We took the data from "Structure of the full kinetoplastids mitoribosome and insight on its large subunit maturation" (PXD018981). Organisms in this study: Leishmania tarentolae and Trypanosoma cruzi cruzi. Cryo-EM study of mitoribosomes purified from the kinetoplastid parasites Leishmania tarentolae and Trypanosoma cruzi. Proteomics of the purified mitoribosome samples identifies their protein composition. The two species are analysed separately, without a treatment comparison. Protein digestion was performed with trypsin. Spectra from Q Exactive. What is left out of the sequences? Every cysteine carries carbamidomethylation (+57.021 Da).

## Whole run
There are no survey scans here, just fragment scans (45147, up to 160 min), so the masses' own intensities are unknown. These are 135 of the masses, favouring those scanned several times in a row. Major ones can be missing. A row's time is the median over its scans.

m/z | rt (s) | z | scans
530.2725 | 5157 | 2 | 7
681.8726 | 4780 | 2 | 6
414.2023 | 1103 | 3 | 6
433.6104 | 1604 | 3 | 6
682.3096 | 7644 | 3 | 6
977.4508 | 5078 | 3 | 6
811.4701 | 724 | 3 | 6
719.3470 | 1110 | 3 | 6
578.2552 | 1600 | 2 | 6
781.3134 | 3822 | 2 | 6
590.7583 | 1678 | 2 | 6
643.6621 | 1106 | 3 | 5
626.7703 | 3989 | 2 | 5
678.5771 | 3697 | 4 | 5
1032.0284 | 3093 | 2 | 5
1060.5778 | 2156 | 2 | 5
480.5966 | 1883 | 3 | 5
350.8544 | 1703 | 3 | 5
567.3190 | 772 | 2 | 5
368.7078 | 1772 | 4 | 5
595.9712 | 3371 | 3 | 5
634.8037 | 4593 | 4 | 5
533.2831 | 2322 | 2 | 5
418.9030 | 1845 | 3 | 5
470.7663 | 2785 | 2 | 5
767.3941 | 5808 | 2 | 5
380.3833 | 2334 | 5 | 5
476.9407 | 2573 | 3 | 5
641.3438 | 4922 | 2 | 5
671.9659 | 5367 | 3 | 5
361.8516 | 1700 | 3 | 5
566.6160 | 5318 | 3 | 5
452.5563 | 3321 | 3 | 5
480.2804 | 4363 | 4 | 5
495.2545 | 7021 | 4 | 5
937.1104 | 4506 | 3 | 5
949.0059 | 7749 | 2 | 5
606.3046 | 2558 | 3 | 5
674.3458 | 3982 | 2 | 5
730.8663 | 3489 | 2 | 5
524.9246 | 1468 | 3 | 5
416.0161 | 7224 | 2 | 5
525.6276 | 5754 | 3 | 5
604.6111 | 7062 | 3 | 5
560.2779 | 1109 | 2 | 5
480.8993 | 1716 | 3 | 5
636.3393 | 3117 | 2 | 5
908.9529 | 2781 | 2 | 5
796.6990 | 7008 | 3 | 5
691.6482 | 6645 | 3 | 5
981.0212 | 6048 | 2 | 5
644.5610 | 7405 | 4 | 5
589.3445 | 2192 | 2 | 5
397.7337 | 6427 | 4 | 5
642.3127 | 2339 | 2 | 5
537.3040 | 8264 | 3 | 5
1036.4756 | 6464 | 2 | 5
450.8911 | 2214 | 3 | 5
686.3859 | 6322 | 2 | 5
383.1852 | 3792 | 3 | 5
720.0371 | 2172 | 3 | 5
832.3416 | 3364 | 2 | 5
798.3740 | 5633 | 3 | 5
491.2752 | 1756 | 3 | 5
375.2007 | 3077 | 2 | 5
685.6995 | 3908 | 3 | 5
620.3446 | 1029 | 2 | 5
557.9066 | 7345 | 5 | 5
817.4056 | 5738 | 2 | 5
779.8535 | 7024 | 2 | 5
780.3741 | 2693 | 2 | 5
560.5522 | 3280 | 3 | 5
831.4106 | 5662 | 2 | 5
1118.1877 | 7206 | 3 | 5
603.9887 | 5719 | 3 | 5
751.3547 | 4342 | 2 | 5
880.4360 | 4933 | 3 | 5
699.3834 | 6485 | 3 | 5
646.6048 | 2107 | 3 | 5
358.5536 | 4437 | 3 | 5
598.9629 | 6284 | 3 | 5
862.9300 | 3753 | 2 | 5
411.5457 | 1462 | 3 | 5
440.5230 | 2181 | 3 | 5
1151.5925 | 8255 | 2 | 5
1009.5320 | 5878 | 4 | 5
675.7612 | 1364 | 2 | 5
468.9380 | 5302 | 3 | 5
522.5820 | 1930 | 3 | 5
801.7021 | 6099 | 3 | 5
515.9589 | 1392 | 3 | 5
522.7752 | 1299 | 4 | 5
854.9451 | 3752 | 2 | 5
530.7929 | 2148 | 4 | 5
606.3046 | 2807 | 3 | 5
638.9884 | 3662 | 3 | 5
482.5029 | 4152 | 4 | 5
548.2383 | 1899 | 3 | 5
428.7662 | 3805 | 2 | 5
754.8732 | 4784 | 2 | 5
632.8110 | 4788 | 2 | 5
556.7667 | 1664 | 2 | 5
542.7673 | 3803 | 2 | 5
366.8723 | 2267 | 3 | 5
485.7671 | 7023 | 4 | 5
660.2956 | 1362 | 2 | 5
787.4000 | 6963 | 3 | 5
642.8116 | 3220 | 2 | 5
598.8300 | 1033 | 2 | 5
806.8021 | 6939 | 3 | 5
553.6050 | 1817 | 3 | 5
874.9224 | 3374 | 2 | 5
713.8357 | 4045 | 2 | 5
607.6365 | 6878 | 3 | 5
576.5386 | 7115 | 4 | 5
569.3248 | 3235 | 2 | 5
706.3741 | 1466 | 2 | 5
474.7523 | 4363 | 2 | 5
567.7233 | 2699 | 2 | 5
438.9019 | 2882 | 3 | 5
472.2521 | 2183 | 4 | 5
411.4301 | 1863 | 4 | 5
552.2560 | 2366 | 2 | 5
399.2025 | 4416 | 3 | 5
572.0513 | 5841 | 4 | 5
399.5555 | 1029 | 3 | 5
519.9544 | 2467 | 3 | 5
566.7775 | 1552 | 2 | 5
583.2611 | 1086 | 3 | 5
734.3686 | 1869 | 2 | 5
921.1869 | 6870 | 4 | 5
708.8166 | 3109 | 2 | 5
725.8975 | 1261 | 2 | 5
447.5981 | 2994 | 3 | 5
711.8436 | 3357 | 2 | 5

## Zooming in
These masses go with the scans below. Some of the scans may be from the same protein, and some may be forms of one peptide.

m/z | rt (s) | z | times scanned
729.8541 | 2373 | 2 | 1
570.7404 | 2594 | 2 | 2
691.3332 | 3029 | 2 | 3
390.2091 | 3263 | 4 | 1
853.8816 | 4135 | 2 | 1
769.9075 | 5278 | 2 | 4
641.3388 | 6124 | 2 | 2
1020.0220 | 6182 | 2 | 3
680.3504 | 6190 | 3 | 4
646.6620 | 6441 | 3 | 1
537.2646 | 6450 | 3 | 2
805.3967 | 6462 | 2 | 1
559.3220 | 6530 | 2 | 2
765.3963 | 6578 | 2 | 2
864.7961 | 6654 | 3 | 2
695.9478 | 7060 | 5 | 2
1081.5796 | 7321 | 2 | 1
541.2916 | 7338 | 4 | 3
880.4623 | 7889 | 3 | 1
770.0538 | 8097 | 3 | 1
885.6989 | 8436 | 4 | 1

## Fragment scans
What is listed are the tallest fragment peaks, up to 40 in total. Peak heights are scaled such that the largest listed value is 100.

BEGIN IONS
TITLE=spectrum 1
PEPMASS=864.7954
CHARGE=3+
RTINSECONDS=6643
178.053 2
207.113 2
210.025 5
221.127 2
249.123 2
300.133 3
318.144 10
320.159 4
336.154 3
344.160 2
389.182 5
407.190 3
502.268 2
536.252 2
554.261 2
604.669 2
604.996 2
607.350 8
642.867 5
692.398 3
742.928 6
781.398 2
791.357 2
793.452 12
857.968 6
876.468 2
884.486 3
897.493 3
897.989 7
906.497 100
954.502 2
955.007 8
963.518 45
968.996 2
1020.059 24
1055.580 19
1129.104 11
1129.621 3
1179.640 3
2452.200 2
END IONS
Peaks accounted for:
607.350 → y11^2+
642.867 → y12^2+
692.398 → y13^2+
742.928 → y14^2+
793.452 → y15^2+
857.968 → y16^2+
906.497 → y17^2+
963.518 → y18^2+
1020.059 → y19^2+
1055.580 → y20^2+
1129.104 → y21^2+
1179.640 → y22^2+
336.154 → b3
554.261 → b5
781.398 → b7
897.493 → y17-18^2+
897.989 → y17-17^2+
954.502 → y18-18^2+
955.007 → y18-17^2+
318.144 → b3-18
536.252 → b5-18
207.113 → a2
221.127 → TF-28 internal
249.123 → TF internal
320.159 → TFA internal
407.190 → STFA internal
Top candidate: FSTFALNPETTVAPHGPPRGLINR [99%]

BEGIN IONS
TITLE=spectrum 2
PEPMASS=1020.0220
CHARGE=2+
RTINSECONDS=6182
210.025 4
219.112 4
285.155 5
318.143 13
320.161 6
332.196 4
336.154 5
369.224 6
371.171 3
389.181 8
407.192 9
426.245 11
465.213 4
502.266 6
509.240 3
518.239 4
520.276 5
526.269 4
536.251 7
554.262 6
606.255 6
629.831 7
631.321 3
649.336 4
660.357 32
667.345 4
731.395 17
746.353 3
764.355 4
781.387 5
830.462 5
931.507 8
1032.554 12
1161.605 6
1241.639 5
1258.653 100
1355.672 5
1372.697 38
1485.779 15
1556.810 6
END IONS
Against scan 1, the neutral mass is about 553.33 Da lighter. Shared peaks include scan 1's b3, b5 and b7. Moved by the same mass, divided by the ion's charge: scan 1's y17^2+ to 629.831 (y12^2+ here).
Peaks accounted for:
369.224 → y3
426.245 → y4
660.357 → y6
731.395 → y7
830.462 → y8
931.507 → y9
1032.554 → y10
1161.605 → y11
1258.653 → y12
629.831 → y12^2+
1372.697 → y13
1485.779 → y14
1556.810 → y15
336.154 → b3
554.262 → b5
667.345 → b6
781.387 → b7
1355.672 → y13-17
318.143 → b3-18
465.213 → b4-18
536.251 → b5-18
649.336 → b6-18
764.355 → b7-17
526.269 → a5
219.112 → FA internal
320.161 → TFA internal
332.196 → FAL internal
407.192 → STFA internal
Top candidate: FSTFALNPETTVAPHGPPR [99%]

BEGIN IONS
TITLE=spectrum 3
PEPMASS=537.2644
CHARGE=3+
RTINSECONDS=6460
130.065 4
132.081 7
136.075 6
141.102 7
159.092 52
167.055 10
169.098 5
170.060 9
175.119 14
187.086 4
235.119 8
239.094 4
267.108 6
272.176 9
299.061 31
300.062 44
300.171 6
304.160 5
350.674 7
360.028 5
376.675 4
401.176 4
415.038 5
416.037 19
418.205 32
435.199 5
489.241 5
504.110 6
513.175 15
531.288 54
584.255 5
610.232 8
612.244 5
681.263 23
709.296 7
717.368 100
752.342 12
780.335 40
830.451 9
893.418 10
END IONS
Peaks accounted for:
175.119 → y1
304.160 → y2
418.205 → y3
531.288 → y4
717.368 → y5
830.451 → y6
169.098 → b2
435.199 → b4
681.263 → b6
780.335 → b7
893.418 → b8
401.176 → y3-17
350.674 → y5-17^2+
141.102 → a2
752.342 → a7
235.119 → PH internal
267.108 → HE internal
272.176 → IW-28 internal
300.171 → IW internal
513.175 → HEMD internal
610.232 → PHEMD internal
709.296 → PHEMDV internal
159.092 → W immonium
Top candidate: APHEMDVIWLNER [99%]

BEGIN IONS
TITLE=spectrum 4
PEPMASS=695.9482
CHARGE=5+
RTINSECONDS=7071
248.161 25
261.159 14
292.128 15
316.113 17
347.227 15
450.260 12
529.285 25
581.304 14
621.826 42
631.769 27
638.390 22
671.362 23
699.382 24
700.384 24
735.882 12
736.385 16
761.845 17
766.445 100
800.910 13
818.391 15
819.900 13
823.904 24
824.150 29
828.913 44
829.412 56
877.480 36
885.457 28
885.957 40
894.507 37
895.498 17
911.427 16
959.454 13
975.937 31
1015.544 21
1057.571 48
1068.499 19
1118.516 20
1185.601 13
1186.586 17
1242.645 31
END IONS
Peaks accounted for: none made
Top candidate: no confident match

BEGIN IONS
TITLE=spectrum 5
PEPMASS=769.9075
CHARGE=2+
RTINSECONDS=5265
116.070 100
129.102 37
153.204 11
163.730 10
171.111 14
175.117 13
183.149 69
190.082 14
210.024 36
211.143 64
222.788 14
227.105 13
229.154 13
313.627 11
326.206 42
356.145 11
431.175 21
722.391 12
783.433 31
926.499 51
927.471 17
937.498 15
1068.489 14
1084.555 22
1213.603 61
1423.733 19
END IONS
Peaks accounted for:
116.070 → y1
229.154 → y2
326.206 → y3
783.433 → b8
1084.555 → b11
1213.603 → b12
1423.733 → b14
211.143 → y2-18
937.498 → b10-18
171.111 → AV internal
356.145 → EEP internal
431.175 → TAEE internal
Top candidate: EKANAVAVTAEEPLP [90%]

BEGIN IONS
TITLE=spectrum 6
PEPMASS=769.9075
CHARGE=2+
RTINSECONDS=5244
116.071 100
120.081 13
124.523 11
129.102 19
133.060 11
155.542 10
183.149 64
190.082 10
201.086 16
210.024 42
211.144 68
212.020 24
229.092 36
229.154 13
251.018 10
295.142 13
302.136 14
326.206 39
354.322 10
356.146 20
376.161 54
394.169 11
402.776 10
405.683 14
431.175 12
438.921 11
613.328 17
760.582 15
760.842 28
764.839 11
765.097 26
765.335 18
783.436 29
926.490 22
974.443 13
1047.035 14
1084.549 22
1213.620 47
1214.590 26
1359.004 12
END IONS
The same precursor as scan 5 and at about the same time. Recurring here: scan 5's b8, b11, b12, y1, y2 and y3.
Peaks accounted for:
116.071 → y1
229.154 → y2
326.206 → y3
926.490 → y9
613.328 → b6
783.436 → b8
1084.549 → b11
1213.620 → b12
211.144 → y2-18
302.136 → TAE internal
356.146 → EEP internal
431.175 → TAEE internal
Top candidate: EKANAVAVTAEEPLP [90%]

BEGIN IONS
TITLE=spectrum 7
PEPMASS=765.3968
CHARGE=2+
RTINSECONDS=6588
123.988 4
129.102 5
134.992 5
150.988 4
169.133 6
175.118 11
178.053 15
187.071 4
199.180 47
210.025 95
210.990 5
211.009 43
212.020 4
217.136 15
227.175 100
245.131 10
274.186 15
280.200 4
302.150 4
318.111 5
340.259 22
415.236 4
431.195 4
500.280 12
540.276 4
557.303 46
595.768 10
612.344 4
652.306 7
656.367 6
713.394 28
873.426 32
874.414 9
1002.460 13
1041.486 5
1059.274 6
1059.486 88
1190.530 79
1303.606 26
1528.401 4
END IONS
Peaks accounted for:
175.118 → y1
274.186 → y2
500.280 → y4
557.303 → y5
656.367 → y6
713.394 → y7
873.426 → y8
1002.460 → y9
1059.486 → y10
1190.530 → y11
595.768 → y11^2+
1303.606 → y12
652.306 → y12^2+
227.175 → b2
340.259 → b3
874.414 → b8
540.276 → y5-17
1041.486 → y10-18
199.180 → a2
187.071 → GE internal
217.136 → IM-28 internal
245.131 → IM internal
302.150 → IMG internal
318.111 → MGE internal
415.236 → LIMG internal
431.195 → IMGE internal
Top candidate: LLIMGECGVGPEVR [99%]

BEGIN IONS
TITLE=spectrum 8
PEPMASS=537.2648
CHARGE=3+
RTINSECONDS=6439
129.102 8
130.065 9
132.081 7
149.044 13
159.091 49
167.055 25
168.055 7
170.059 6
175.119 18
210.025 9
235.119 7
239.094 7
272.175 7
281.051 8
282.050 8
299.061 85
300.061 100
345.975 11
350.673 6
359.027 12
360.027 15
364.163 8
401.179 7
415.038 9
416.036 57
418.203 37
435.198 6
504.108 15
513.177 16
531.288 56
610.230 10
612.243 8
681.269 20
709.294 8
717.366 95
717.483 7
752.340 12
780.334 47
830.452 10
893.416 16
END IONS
The same precursor as scan 3 and at about the same time. Shared peaks include scan 3's b6, b7, b8, y1, y3, y4, y5 and y6.
Peaks accounted for:
175.119 → y1
418.203 → y3
531.288 → y4
717.366 → y5
830.452 → y6
435.198 → b4
681.269 → b6
780.334 → b7
893.416 → b8
401.179 → y3-17
350.673 → y5-17^2+
752.340 → a7
235.119 → PH internal
364.163 → PHE internal
513.177 → HEMD internal
610.230 → PHEMD internal
709.294 → PHEMDV internal
159.091 → W immonium
Top candidate: APHEMDVIWLNER [99%]

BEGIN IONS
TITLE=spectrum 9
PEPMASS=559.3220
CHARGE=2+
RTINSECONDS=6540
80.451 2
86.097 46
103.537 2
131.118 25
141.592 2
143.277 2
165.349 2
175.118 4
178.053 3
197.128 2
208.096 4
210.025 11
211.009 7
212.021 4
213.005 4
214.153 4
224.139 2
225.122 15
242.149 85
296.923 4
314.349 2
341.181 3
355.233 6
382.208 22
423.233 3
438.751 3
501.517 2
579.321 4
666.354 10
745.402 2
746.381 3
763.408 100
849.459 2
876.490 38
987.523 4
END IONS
Peaks accounted for:
175.118 → y1
423.233 → y3
579.321 → y5
666.354 → y6
763.408 → y7
382.208 → y7^2+
876.490 → y8
438.751 → y8^2+
242.149 → b2
355.233 → b3
745.402 → y7-18
746.381 → y7-17
987.523 → y9-17
224.139 → b2-18
225.122 → b2-17
214.153 → a2
341.181 → PSGV internal
86.097 → L/I immonium
Top candidate: LQLPSGVFTR [99%]

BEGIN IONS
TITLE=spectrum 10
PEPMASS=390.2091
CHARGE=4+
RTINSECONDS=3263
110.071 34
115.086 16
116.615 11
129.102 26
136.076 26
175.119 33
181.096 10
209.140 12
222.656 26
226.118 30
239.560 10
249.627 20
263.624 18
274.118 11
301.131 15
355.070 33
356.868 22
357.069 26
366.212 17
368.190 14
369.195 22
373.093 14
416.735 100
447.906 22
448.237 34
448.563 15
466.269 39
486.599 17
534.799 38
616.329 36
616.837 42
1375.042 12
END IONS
Peaks accounted for:
175.119 → y1
222.656 → y3^2+
366.212 → y6^2+
416.735 → y7^2+
466.269 → y8^2+
534.799 → y9^2+
356.868 → y9^3+
616.329 → y10^2+
181.096 → b2-18
226.118 → PQ internal
301.131 → YH internal
110.071 → H immonium
136.076 → Y immonium
616.837 → y10^2+ 13C
Top candidate: TPQYHVTSAELRR [99%]

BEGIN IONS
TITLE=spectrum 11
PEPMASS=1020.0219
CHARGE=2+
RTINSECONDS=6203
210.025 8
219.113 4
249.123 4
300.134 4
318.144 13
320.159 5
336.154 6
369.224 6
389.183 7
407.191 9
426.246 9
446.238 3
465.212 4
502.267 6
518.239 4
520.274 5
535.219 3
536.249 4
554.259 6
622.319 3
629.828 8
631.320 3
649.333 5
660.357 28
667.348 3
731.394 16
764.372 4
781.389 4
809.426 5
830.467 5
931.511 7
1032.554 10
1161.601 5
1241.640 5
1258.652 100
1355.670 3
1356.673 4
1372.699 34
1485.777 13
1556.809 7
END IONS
Same precursor as scan 2 and at about the same time. The peaks in common include that scan's y9, y10, y11, y12, y12^2+, y13, y14 and y15.
Peaks accounted for:
369.224 → y3
426.246 → y4
660.357 → y6
731.394 → y7
830.467 → y8
931.511 → y9
1032.554 → y10
1161.601 → y11
1258.652 → y12
629.828 → y12^2+
1372.699 → y13
1485.777 → y14
1556.809 → y15
336.154 → b3
554.259 → b5
667.348 → b6
781.389 → b7
1241.640 → y12-17
1355.670 → y13-17
318.144 → b3-18
465.212 → b4-18
536.249 → b5-18
649.333 → b6-18
219.113 → FA internal
249.123 → TF internal
320.159 → TFA internal
407.191 → STFA internal
446.238 → FALN internal
1356.673 → y13-17 13C
Top candidate: FSTFALNPETTVAPHGPPR [99%]

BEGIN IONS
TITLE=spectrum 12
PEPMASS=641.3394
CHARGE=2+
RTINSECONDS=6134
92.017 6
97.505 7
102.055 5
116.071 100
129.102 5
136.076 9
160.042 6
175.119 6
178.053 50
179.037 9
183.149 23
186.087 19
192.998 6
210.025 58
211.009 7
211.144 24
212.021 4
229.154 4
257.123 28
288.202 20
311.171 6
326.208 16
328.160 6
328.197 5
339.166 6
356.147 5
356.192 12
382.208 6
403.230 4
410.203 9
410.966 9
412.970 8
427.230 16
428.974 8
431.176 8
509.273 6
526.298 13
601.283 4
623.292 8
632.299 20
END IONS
Against scan 5, this peptide measures about 257.14 Da lighter. Recurring here: that scan's y1, y2 and y3. Shifted by that mass: scan 5's b8 to 526.298 (b6 here).
Peaks accounted for:
116.071 → y1
229.154 → y2
326.208 → y3
186.087 → b2
257.123 → b3
356.192 → b4
427.230 → b5
526.298 → b6
211.144 → y2-18
339.166 → b4-17
410.203 → b5-17
509.273 → b6-17
328.197 → a4
356.147 → EEP internal
431.176 → TAEE internal
102.055 → E immonium
Top candidate: ANAVAVTAEEPLP [99%]

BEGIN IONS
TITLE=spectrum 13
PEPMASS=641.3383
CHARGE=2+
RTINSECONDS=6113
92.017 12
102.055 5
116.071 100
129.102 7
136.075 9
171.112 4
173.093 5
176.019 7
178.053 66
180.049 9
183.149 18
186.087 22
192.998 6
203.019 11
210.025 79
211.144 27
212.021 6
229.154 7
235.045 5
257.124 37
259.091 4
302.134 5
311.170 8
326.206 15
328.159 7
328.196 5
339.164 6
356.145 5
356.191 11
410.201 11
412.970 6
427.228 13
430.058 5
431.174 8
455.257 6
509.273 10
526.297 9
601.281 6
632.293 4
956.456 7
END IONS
Same precursor as scan 12 and at about the same time. Recurring here: scan 12's b2, b3, b4, b5, b6, y1, y2 and y3.
Peaks accounted for:
116.071 → y1
229.154 → y2
326.206 → y3
186.087 → b2
257.124 → b3
356.191 → b4
427.228 → b5
526.297 → b6
956.456 → b10
211.144 → y2-18
339.164 → b4-17
410.201 → b5-17
509.273 → b6-17
328.196 → a4
171.112 → AV internal
173.093 → TA internal
259.091 → EE internal
302.134 → TAE internal
356.145 → EEP internal
431.174 → TAEE internal
102.055 → E immonium
Top candidate: ANAVAVTAEEPLP [99%]

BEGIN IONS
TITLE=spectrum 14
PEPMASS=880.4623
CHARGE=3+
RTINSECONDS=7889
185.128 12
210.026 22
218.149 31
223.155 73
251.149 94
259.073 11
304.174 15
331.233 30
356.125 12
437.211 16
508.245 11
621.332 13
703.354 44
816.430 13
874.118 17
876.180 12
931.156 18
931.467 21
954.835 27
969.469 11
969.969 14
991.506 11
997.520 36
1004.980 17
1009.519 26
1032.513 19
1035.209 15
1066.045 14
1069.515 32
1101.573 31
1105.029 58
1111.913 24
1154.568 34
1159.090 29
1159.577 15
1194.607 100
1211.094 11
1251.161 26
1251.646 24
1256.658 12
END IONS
Peaks accounted for:
218.149 → y2
331.233 → y3
1009.519 → y19^2+
1066.045 → y20^2+
1101.573 → y21^2+
1159.090 → y22^2+
1194.607 → y23^2+
1251.161 → y24^2+
251.149 → b2
437.211 → b4
508.245 → b5
621.332 → b6
969.469 → b18^2+
1004.980 → b19^2+
1069.515 → b20^2+
1105.029 → b21^2+
1154.568 → b22^2+
1211.094 → b23^2+
304.174 → b3-18
223.155 → a2
874.118 → precursor-18^3+
185.128 → LA internal
969.969 → b18^2+ 13C
Top candidate: HLADAICGEVLSLRDESAAEAVLAK with an M+1 precursor [90%]

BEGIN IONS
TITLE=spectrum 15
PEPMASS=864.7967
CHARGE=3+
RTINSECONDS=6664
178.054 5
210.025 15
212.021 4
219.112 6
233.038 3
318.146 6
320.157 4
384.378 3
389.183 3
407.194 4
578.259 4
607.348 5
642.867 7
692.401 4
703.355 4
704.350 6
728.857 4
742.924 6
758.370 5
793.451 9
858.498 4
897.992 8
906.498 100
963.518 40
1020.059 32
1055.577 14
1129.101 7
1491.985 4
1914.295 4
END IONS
The same precursor as scan 1 and at about the same time. Recurring here: that scan's y12^2+, y13^2+, y14^2+, y15^2+, y17^2+, y18^2+, y19^2+ and y20^2+.
Peaks accounted for:
607.348 → y11^2+
642.867 → y12^2+
692.401 → y13^2+
742.924 → y14^2+
793.451 → y15^2+
906.498 → y17^2+
963.518 → y18^2+
1020.059 → y19^2+
1055.577 → y20^2+
318.146 → b3-18
219.112 → FA internal
320.157 → TFA internal
407.194 → STFA internal
Top candidate: FSTFALNPETTVAPHGPPRGLINR [90%]

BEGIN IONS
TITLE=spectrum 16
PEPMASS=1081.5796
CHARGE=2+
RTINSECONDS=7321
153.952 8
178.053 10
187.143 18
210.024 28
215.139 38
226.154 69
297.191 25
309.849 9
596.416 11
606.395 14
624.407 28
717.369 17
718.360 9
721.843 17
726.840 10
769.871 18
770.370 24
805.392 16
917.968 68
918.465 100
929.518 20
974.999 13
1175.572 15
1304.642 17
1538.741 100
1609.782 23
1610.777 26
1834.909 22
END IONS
Peaks accounted for:
717.369 → y5
929.518 → y7
1175.572 → y9
1304.642 → y10
1538.741 → y12
769.871 → y12^2+
1609.782 → y13
805.392 → y13^2+
1834.909 → y15
917.968 → y15^2+
215.139 → b2
624.407 → b6
606.395 → b6-18
187.143 → a2
596.416 → a6
226.154 → PK internal
297.191 → PKA internal
770.370 → y12^2+ 13C
918.465 → y15^2+ 13C
1610.777 → y13 13C
Top candidate: TLLPKAPHEMDVIWLNER [90%]

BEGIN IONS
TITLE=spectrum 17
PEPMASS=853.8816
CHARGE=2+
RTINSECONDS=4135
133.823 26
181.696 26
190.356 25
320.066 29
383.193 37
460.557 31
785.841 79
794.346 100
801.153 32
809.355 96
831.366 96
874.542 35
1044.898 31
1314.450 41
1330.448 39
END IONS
Peaks accounted for: none made
Top candidate: none found

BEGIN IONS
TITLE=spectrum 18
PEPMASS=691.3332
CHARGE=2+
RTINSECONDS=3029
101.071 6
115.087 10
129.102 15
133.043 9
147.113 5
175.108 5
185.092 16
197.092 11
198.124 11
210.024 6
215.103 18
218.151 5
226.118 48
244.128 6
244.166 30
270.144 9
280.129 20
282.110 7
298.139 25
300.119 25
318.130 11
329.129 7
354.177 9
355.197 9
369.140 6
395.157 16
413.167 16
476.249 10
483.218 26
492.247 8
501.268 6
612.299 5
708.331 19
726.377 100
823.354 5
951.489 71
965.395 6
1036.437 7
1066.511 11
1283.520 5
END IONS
Peaks accounted for:
147.113 → y1
244.166 → y2
501.268 → y4
726.377 → y6
951.489 → y8
476.249 → y8^2+
1066.511 → y9
215.103 → b2
129.102 → y1-18
355.197 → y3-18
612.299 → y5-17
197.092 → b2-18
298.139 → b3-18
413.167 → b4-18
198.124 → PQ-28 internal
226.118 → PQ internal
300.119 → TTD-18 internal
318.130 → TTD internal
354.177 → QPQ internal
483.218 → PQQE internal
708.331 → PQPQQE internal
101.071 → Q immonium
Top candidate: (+42.01)-ATTDPQPQQEPK [99%]

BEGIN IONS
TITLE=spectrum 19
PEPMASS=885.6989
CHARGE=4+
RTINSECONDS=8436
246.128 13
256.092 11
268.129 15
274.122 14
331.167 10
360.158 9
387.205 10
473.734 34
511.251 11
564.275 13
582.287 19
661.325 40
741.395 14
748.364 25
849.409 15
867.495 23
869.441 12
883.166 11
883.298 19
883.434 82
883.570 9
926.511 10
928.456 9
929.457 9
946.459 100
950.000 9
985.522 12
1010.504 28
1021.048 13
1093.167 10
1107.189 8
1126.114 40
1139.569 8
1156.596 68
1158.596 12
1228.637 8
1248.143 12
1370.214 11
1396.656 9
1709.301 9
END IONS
Peaks accounted for:
950.000 → y17^2+
985.522 → y18^2+
1021.048 → y19^2+
1126.114 → y21^2+
1248.143 → y23^2+
1370.214 → y25^2+
741.395 → y6-18
Top candidate: ACGGAEAAIPFDEPLAANAAILEQLGVMDLAERR [30%]; alternatively ACGGAEAAIPFDEPLAANAALLEQLGVMDLAERR [30%]

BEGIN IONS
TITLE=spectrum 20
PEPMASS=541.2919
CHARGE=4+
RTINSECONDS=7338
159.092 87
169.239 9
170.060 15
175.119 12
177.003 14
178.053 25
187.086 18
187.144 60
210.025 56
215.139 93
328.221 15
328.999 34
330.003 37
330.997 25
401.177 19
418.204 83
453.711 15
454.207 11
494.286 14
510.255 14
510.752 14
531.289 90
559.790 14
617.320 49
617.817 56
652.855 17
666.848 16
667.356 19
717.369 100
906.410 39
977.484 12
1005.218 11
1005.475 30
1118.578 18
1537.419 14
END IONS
Relative to scan 8, the neutral mass is about 552.37 Da heavier. The peaks in common include scan 8's y1, y3, y4 and y5.
Peaks accounted for:
175.119 → y1
418.204 → y3
531.289 → y4
717.369 → y5
215.139 → b2
328.221 → b3
494.286 → b9^2+
617.320 → b11^2+
666.848 → b12^2+
401.177 → y3-17
187.144 → a2
159.092 → W immonium
617.817 → b11^2+ 13C
667.356 → b12^2+ 13C
Top candidate: TLLPKAPHEMDVIWLNER [99%]

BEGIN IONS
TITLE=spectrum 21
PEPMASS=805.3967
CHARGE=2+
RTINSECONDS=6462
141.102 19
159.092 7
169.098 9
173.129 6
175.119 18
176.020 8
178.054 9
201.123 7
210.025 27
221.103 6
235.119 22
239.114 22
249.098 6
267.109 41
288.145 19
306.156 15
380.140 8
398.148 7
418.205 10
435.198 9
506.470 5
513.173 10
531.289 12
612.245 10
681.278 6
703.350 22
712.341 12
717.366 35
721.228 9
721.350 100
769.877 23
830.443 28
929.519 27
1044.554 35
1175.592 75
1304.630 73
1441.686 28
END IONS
Same neutral mass as scan 8, in a different charge state and at about the same time. Recurring here: that scan's b4, y1, y3, y4, y5 and y6.
Peaks accounted for:
175.119 → y1
418.205 → y3
531.289 → y4
717.366 → y5
830.443 → y6
929.519 → y7
1044.554 → y8
1175.592 → y9
1304.630 → y10
1441.686 → y11
721.350 → y11^2+
769.877 → y12^2+
169.098 → b2
306.156 → b3
435.198 → b4
712.341 → y11-18^2+
288.145 → b3-18
141.102 → a2
235.119 → PH internal
239.114 → HE-28 internal
249.098 → HE-18 internal
267.109 → HE internal
380.140 → HEM-18 internal
398.148 → HEM internal
513.173 → HEMD internal
159.092 → W immonium
Top candidate: APHEMDVIWLNER [99%]

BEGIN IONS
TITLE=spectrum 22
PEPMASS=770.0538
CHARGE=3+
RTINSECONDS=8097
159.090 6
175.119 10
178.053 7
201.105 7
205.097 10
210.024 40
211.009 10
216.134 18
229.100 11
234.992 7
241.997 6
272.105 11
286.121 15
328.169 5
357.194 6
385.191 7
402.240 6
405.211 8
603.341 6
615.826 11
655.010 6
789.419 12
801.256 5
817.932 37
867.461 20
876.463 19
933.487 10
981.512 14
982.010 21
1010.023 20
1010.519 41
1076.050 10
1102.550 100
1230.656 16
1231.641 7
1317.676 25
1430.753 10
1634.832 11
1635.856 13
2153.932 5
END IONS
Peaks accounted for:
175.119 → y1
603.341 → y5
789.419 → y6
876.463 → y7
1102.550 → y9
1230.656 → y10
615.826 → y10^2+
1317.676 → y11
1430.753 → y12
1634.832 → y14
817.932 → y14^2+
867.461 → y15^2+
981.512 → y17^2+
1010.023 → y18^2+
272.105 → b3-18
201.105 → PM-28 internal
205.097 → GF internal
216.134 → SK internal
229.100 → PM internal
286.121 → MGP internal
328.169 → PMV internal
385.191 → GPMV internal
405.211 → GFLS internal
159.090 → W immonium
982.010 → y17^2+ 13C
1010.519 → y18^2+ 13C
Top candidate: ASMGPMVGFLSKPESWSELVR [99%]

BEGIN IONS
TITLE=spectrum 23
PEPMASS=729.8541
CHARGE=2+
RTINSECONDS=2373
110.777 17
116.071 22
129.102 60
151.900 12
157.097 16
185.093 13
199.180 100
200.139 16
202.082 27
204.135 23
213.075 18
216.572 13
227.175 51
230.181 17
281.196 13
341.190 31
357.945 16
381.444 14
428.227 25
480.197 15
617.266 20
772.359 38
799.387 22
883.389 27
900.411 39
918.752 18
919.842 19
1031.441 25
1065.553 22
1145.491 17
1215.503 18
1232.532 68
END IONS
Peaks accounted for:
204.135 → y2
341.190 → y3
428.227 → y4
772.359 → y7
900.411 → y8
1031.441 → y9
1145.491 → y10
1232.532 → y11
227.175 → b2
129.102 → y1-18
883.389 → y8-17
1215.503 → y11-17
199.180 → a2
202.082 → SN internal
Top candidate: LLSNMQENTSHGK [99%]

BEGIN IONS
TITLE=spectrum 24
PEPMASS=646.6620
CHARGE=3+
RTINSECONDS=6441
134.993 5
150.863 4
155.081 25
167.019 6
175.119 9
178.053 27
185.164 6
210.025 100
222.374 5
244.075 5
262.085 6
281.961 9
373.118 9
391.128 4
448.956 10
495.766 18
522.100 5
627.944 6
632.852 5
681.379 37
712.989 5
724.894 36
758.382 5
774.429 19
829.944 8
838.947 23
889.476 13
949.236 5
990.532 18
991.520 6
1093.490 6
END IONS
Peaks accounted for:
175.119 → y1
632.852 → y11^2+
681.379 → y12^2+
724.894 → y13^2+
774.429 → y14^2+
838.947 → y15^2+
889.476 → y16^2+
262.085 → b2
391.128 → b3
829.944 → y15-18^2+
244.075 → b2-18
373.118 → b3-18
Top candidate: CTEVSPSLTAVTVFRDR [90%]

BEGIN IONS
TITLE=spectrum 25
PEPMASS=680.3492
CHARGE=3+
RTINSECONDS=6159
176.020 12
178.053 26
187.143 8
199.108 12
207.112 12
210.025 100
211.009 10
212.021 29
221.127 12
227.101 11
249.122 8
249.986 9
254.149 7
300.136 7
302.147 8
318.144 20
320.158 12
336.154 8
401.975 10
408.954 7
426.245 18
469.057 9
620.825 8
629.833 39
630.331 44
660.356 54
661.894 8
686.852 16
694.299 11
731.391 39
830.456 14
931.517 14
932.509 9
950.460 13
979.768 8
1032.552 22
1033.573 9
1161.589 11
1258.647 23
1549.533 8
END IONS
The same neutral mass as scan 11, in a different charge state. Recurring here: scan 11's y6, y7, y8, y9, y10, y11, y12 and y12^2+.
Peaks accounted for:
426.245 → y4
660.356 → y6
731.391 → y7
830.456 → y8
931.517 → y9
1032.552 → y10
1161.589 → y11
1258.647 → y12
629.833 → y12^2+
686.852 → y13^2+
336.154 → b3
620.825 → y12-18^2+
318.144 → b3-18
207.112 → a2
199.108 → PE-28 internal
221.127 → TF-28 internal
227.101 → PE internal
249.122 → TF internal
302.147 → TFA-18 internal
320.158 → TFA internal
630.331 → y12^2+ 13C
Top candidate: FSTFALNPETTVAPHGPPR [99%]

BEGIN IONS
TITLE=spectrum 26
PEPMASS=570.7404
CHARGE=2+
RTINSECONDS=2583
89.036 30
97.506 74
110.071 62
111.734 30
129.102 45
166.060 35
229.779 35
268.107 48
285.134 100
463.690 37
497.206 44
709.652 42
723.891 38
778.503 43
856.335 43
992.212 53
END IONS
Peaks accounted for:
856.335 → y7
497.206 → y8^2+
285.134 → b2
129.102 → y1-18
110.071 → H immonium
Top candidate: FHAGCNFCK [90%]

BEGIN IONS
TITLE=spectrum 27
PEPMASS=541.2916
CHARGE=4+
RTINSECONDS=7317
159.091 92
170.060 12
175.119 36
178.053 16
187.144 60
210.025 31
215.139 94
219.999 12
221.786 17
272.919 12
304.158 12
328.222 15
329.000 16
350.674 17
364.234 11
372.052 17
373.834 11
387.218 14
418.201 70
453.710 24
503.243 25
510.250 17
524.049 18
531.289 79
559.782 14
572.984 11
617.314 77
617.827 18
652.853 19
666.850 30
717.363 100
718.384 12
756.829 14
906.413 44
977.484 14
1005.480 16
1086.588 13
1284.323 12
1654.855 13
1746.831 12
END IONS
Same precursor as scan 20 and at about the same time. The peaks in common include scan 20's b2, b3, b11^2+, b12^2+, y1, y3, y4 and y5.
Peaks accounted for:
175.119 → y1
304.158 → y2
418.201 → y3
531.289 → y4
717.363 → y5
215.139 → b2
328.222 → b3
617.314 → b11^2+
666.850 → b12^2+
350.674 → y5-17^2+
187.144 → a2
159.091 → W immonium
Top candidate: TLLPKAPHEMDVIWLNER [99%]

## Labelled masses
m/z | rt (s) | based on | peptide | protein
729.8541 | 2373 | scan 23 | LLSNMQENTSHGK | Uncharacterized protein (A0A7J6XST4)
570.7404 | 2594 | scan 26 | FHAGCNFCK | Treble clef zinc finger domain-containing protein (A0A640KEX0)
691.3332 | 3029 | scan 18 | (+42.01)-ATTDPQPQQEPK | DUF4139 domain-containing protein (A0A2V2V7W3)
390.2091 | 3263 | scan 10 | TPQYHVTSAELRR | a variant or close relative of Uncharacterized protein (A0A7J6XST4)
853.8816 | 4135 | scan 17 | unassigned | -
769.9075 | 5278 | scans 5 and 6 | EKANAVAVTAEEPLP | 39S ribosomal protein L28 (A0A7J6YIM4)
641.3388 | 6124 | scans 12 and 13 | ANAVAVTAEEPLP | 39S ribosomal protein L28 (A0A7J6YIM4)
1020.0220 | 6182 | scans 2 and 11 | FSTFALNPETTVAPHGPPR | 39S ribosomal protein L28 (A0A7J6YIM4)
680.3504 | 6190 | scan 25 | FSTFALNPETTVAPHGPPR | 39S ribosomal protein L28 (A0A7J6YIM4)
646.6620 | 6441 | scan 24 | CTEVSPSLTAVTVFRDR | DUF4139 domain-containing protein (A0A2V2V7W3)
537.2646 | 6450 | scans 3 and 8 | APHEMDVIWLNER | 39S ribosomal protein L28 (A0A7J6YIM4)
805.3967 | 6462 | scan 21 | APHEMDVIWLNER | 39S ribosomal protein L28 (A0A7J6YIM4)
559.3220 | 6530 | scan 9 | LQLPSGVFTR | DUF4139 domain-containing protein (A0A2V2V7W3)
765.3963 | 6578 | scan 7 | LLIMGECGVGPEVR | DUF4139 domain-containing protein (A0A2V2V7W3)
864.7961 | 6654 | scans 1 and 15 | FSTFALNPETTVAPHGPPRGLINR | 39S ribosomal protein L28 (A0A7J6YIM4)
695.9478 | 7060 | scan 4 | unassigned | -
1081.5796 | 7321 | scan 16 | TLLPKAPHEMDVIWLNER | 39S ribosomal protein L28 (A0A7J6YIM4)
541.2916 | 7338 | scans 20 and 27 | TLLPKAPHEMDVIWLNER | 39S ribosomal protein L28 (A0A7J6YIM4)
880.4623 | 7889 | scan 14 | HLADAICGEVLSLRDESAAEAVLAK with an M+1 precursor | 39S ribosomal protein L28 (A0A7J6YIM4)
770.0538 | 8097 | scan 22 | ASMGPMVGFLSKPESWSELVR | DUF4139 domain-containing protein (A0A2V2V7W3)
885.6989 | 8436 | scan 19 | ACGGAEAAIPFDEPLAANAAILEQLGVMDLAERR (only a guess) | Uncharacterized protein (A0A7J6XST4), if the peptide is right

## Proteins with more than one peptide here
- Scans 1, 2, 3, 5, 6, 8, 11, 12, 13, 14, 15, 16, 20, 21, 25 and 27: 7 peptides of 39S ribosomal protein L28 (ECC02_000046, A0A7J6YIM4, Trypanosoma cruzi). These scans cover residues 85-108, 139-156, 254-278 and 299-313 of its 313 residues.
- Scans 7, 9, 18, 22 and 24: 5 peptides of DUF4139 domain-containing protein (C4B63_42g67, A0A2V2V7W3, Trypanosoma cruzi). These scans cover residues 2-30, 134-168 and 540-549 of its 572 residues.
- Scans 10 and 23: 2 peptides of Uncharacterized protein (ECC02_009518, A0A7J6XST4, Trypanosoma cruzi) or of its close relatives. Scan 19 may belong here too.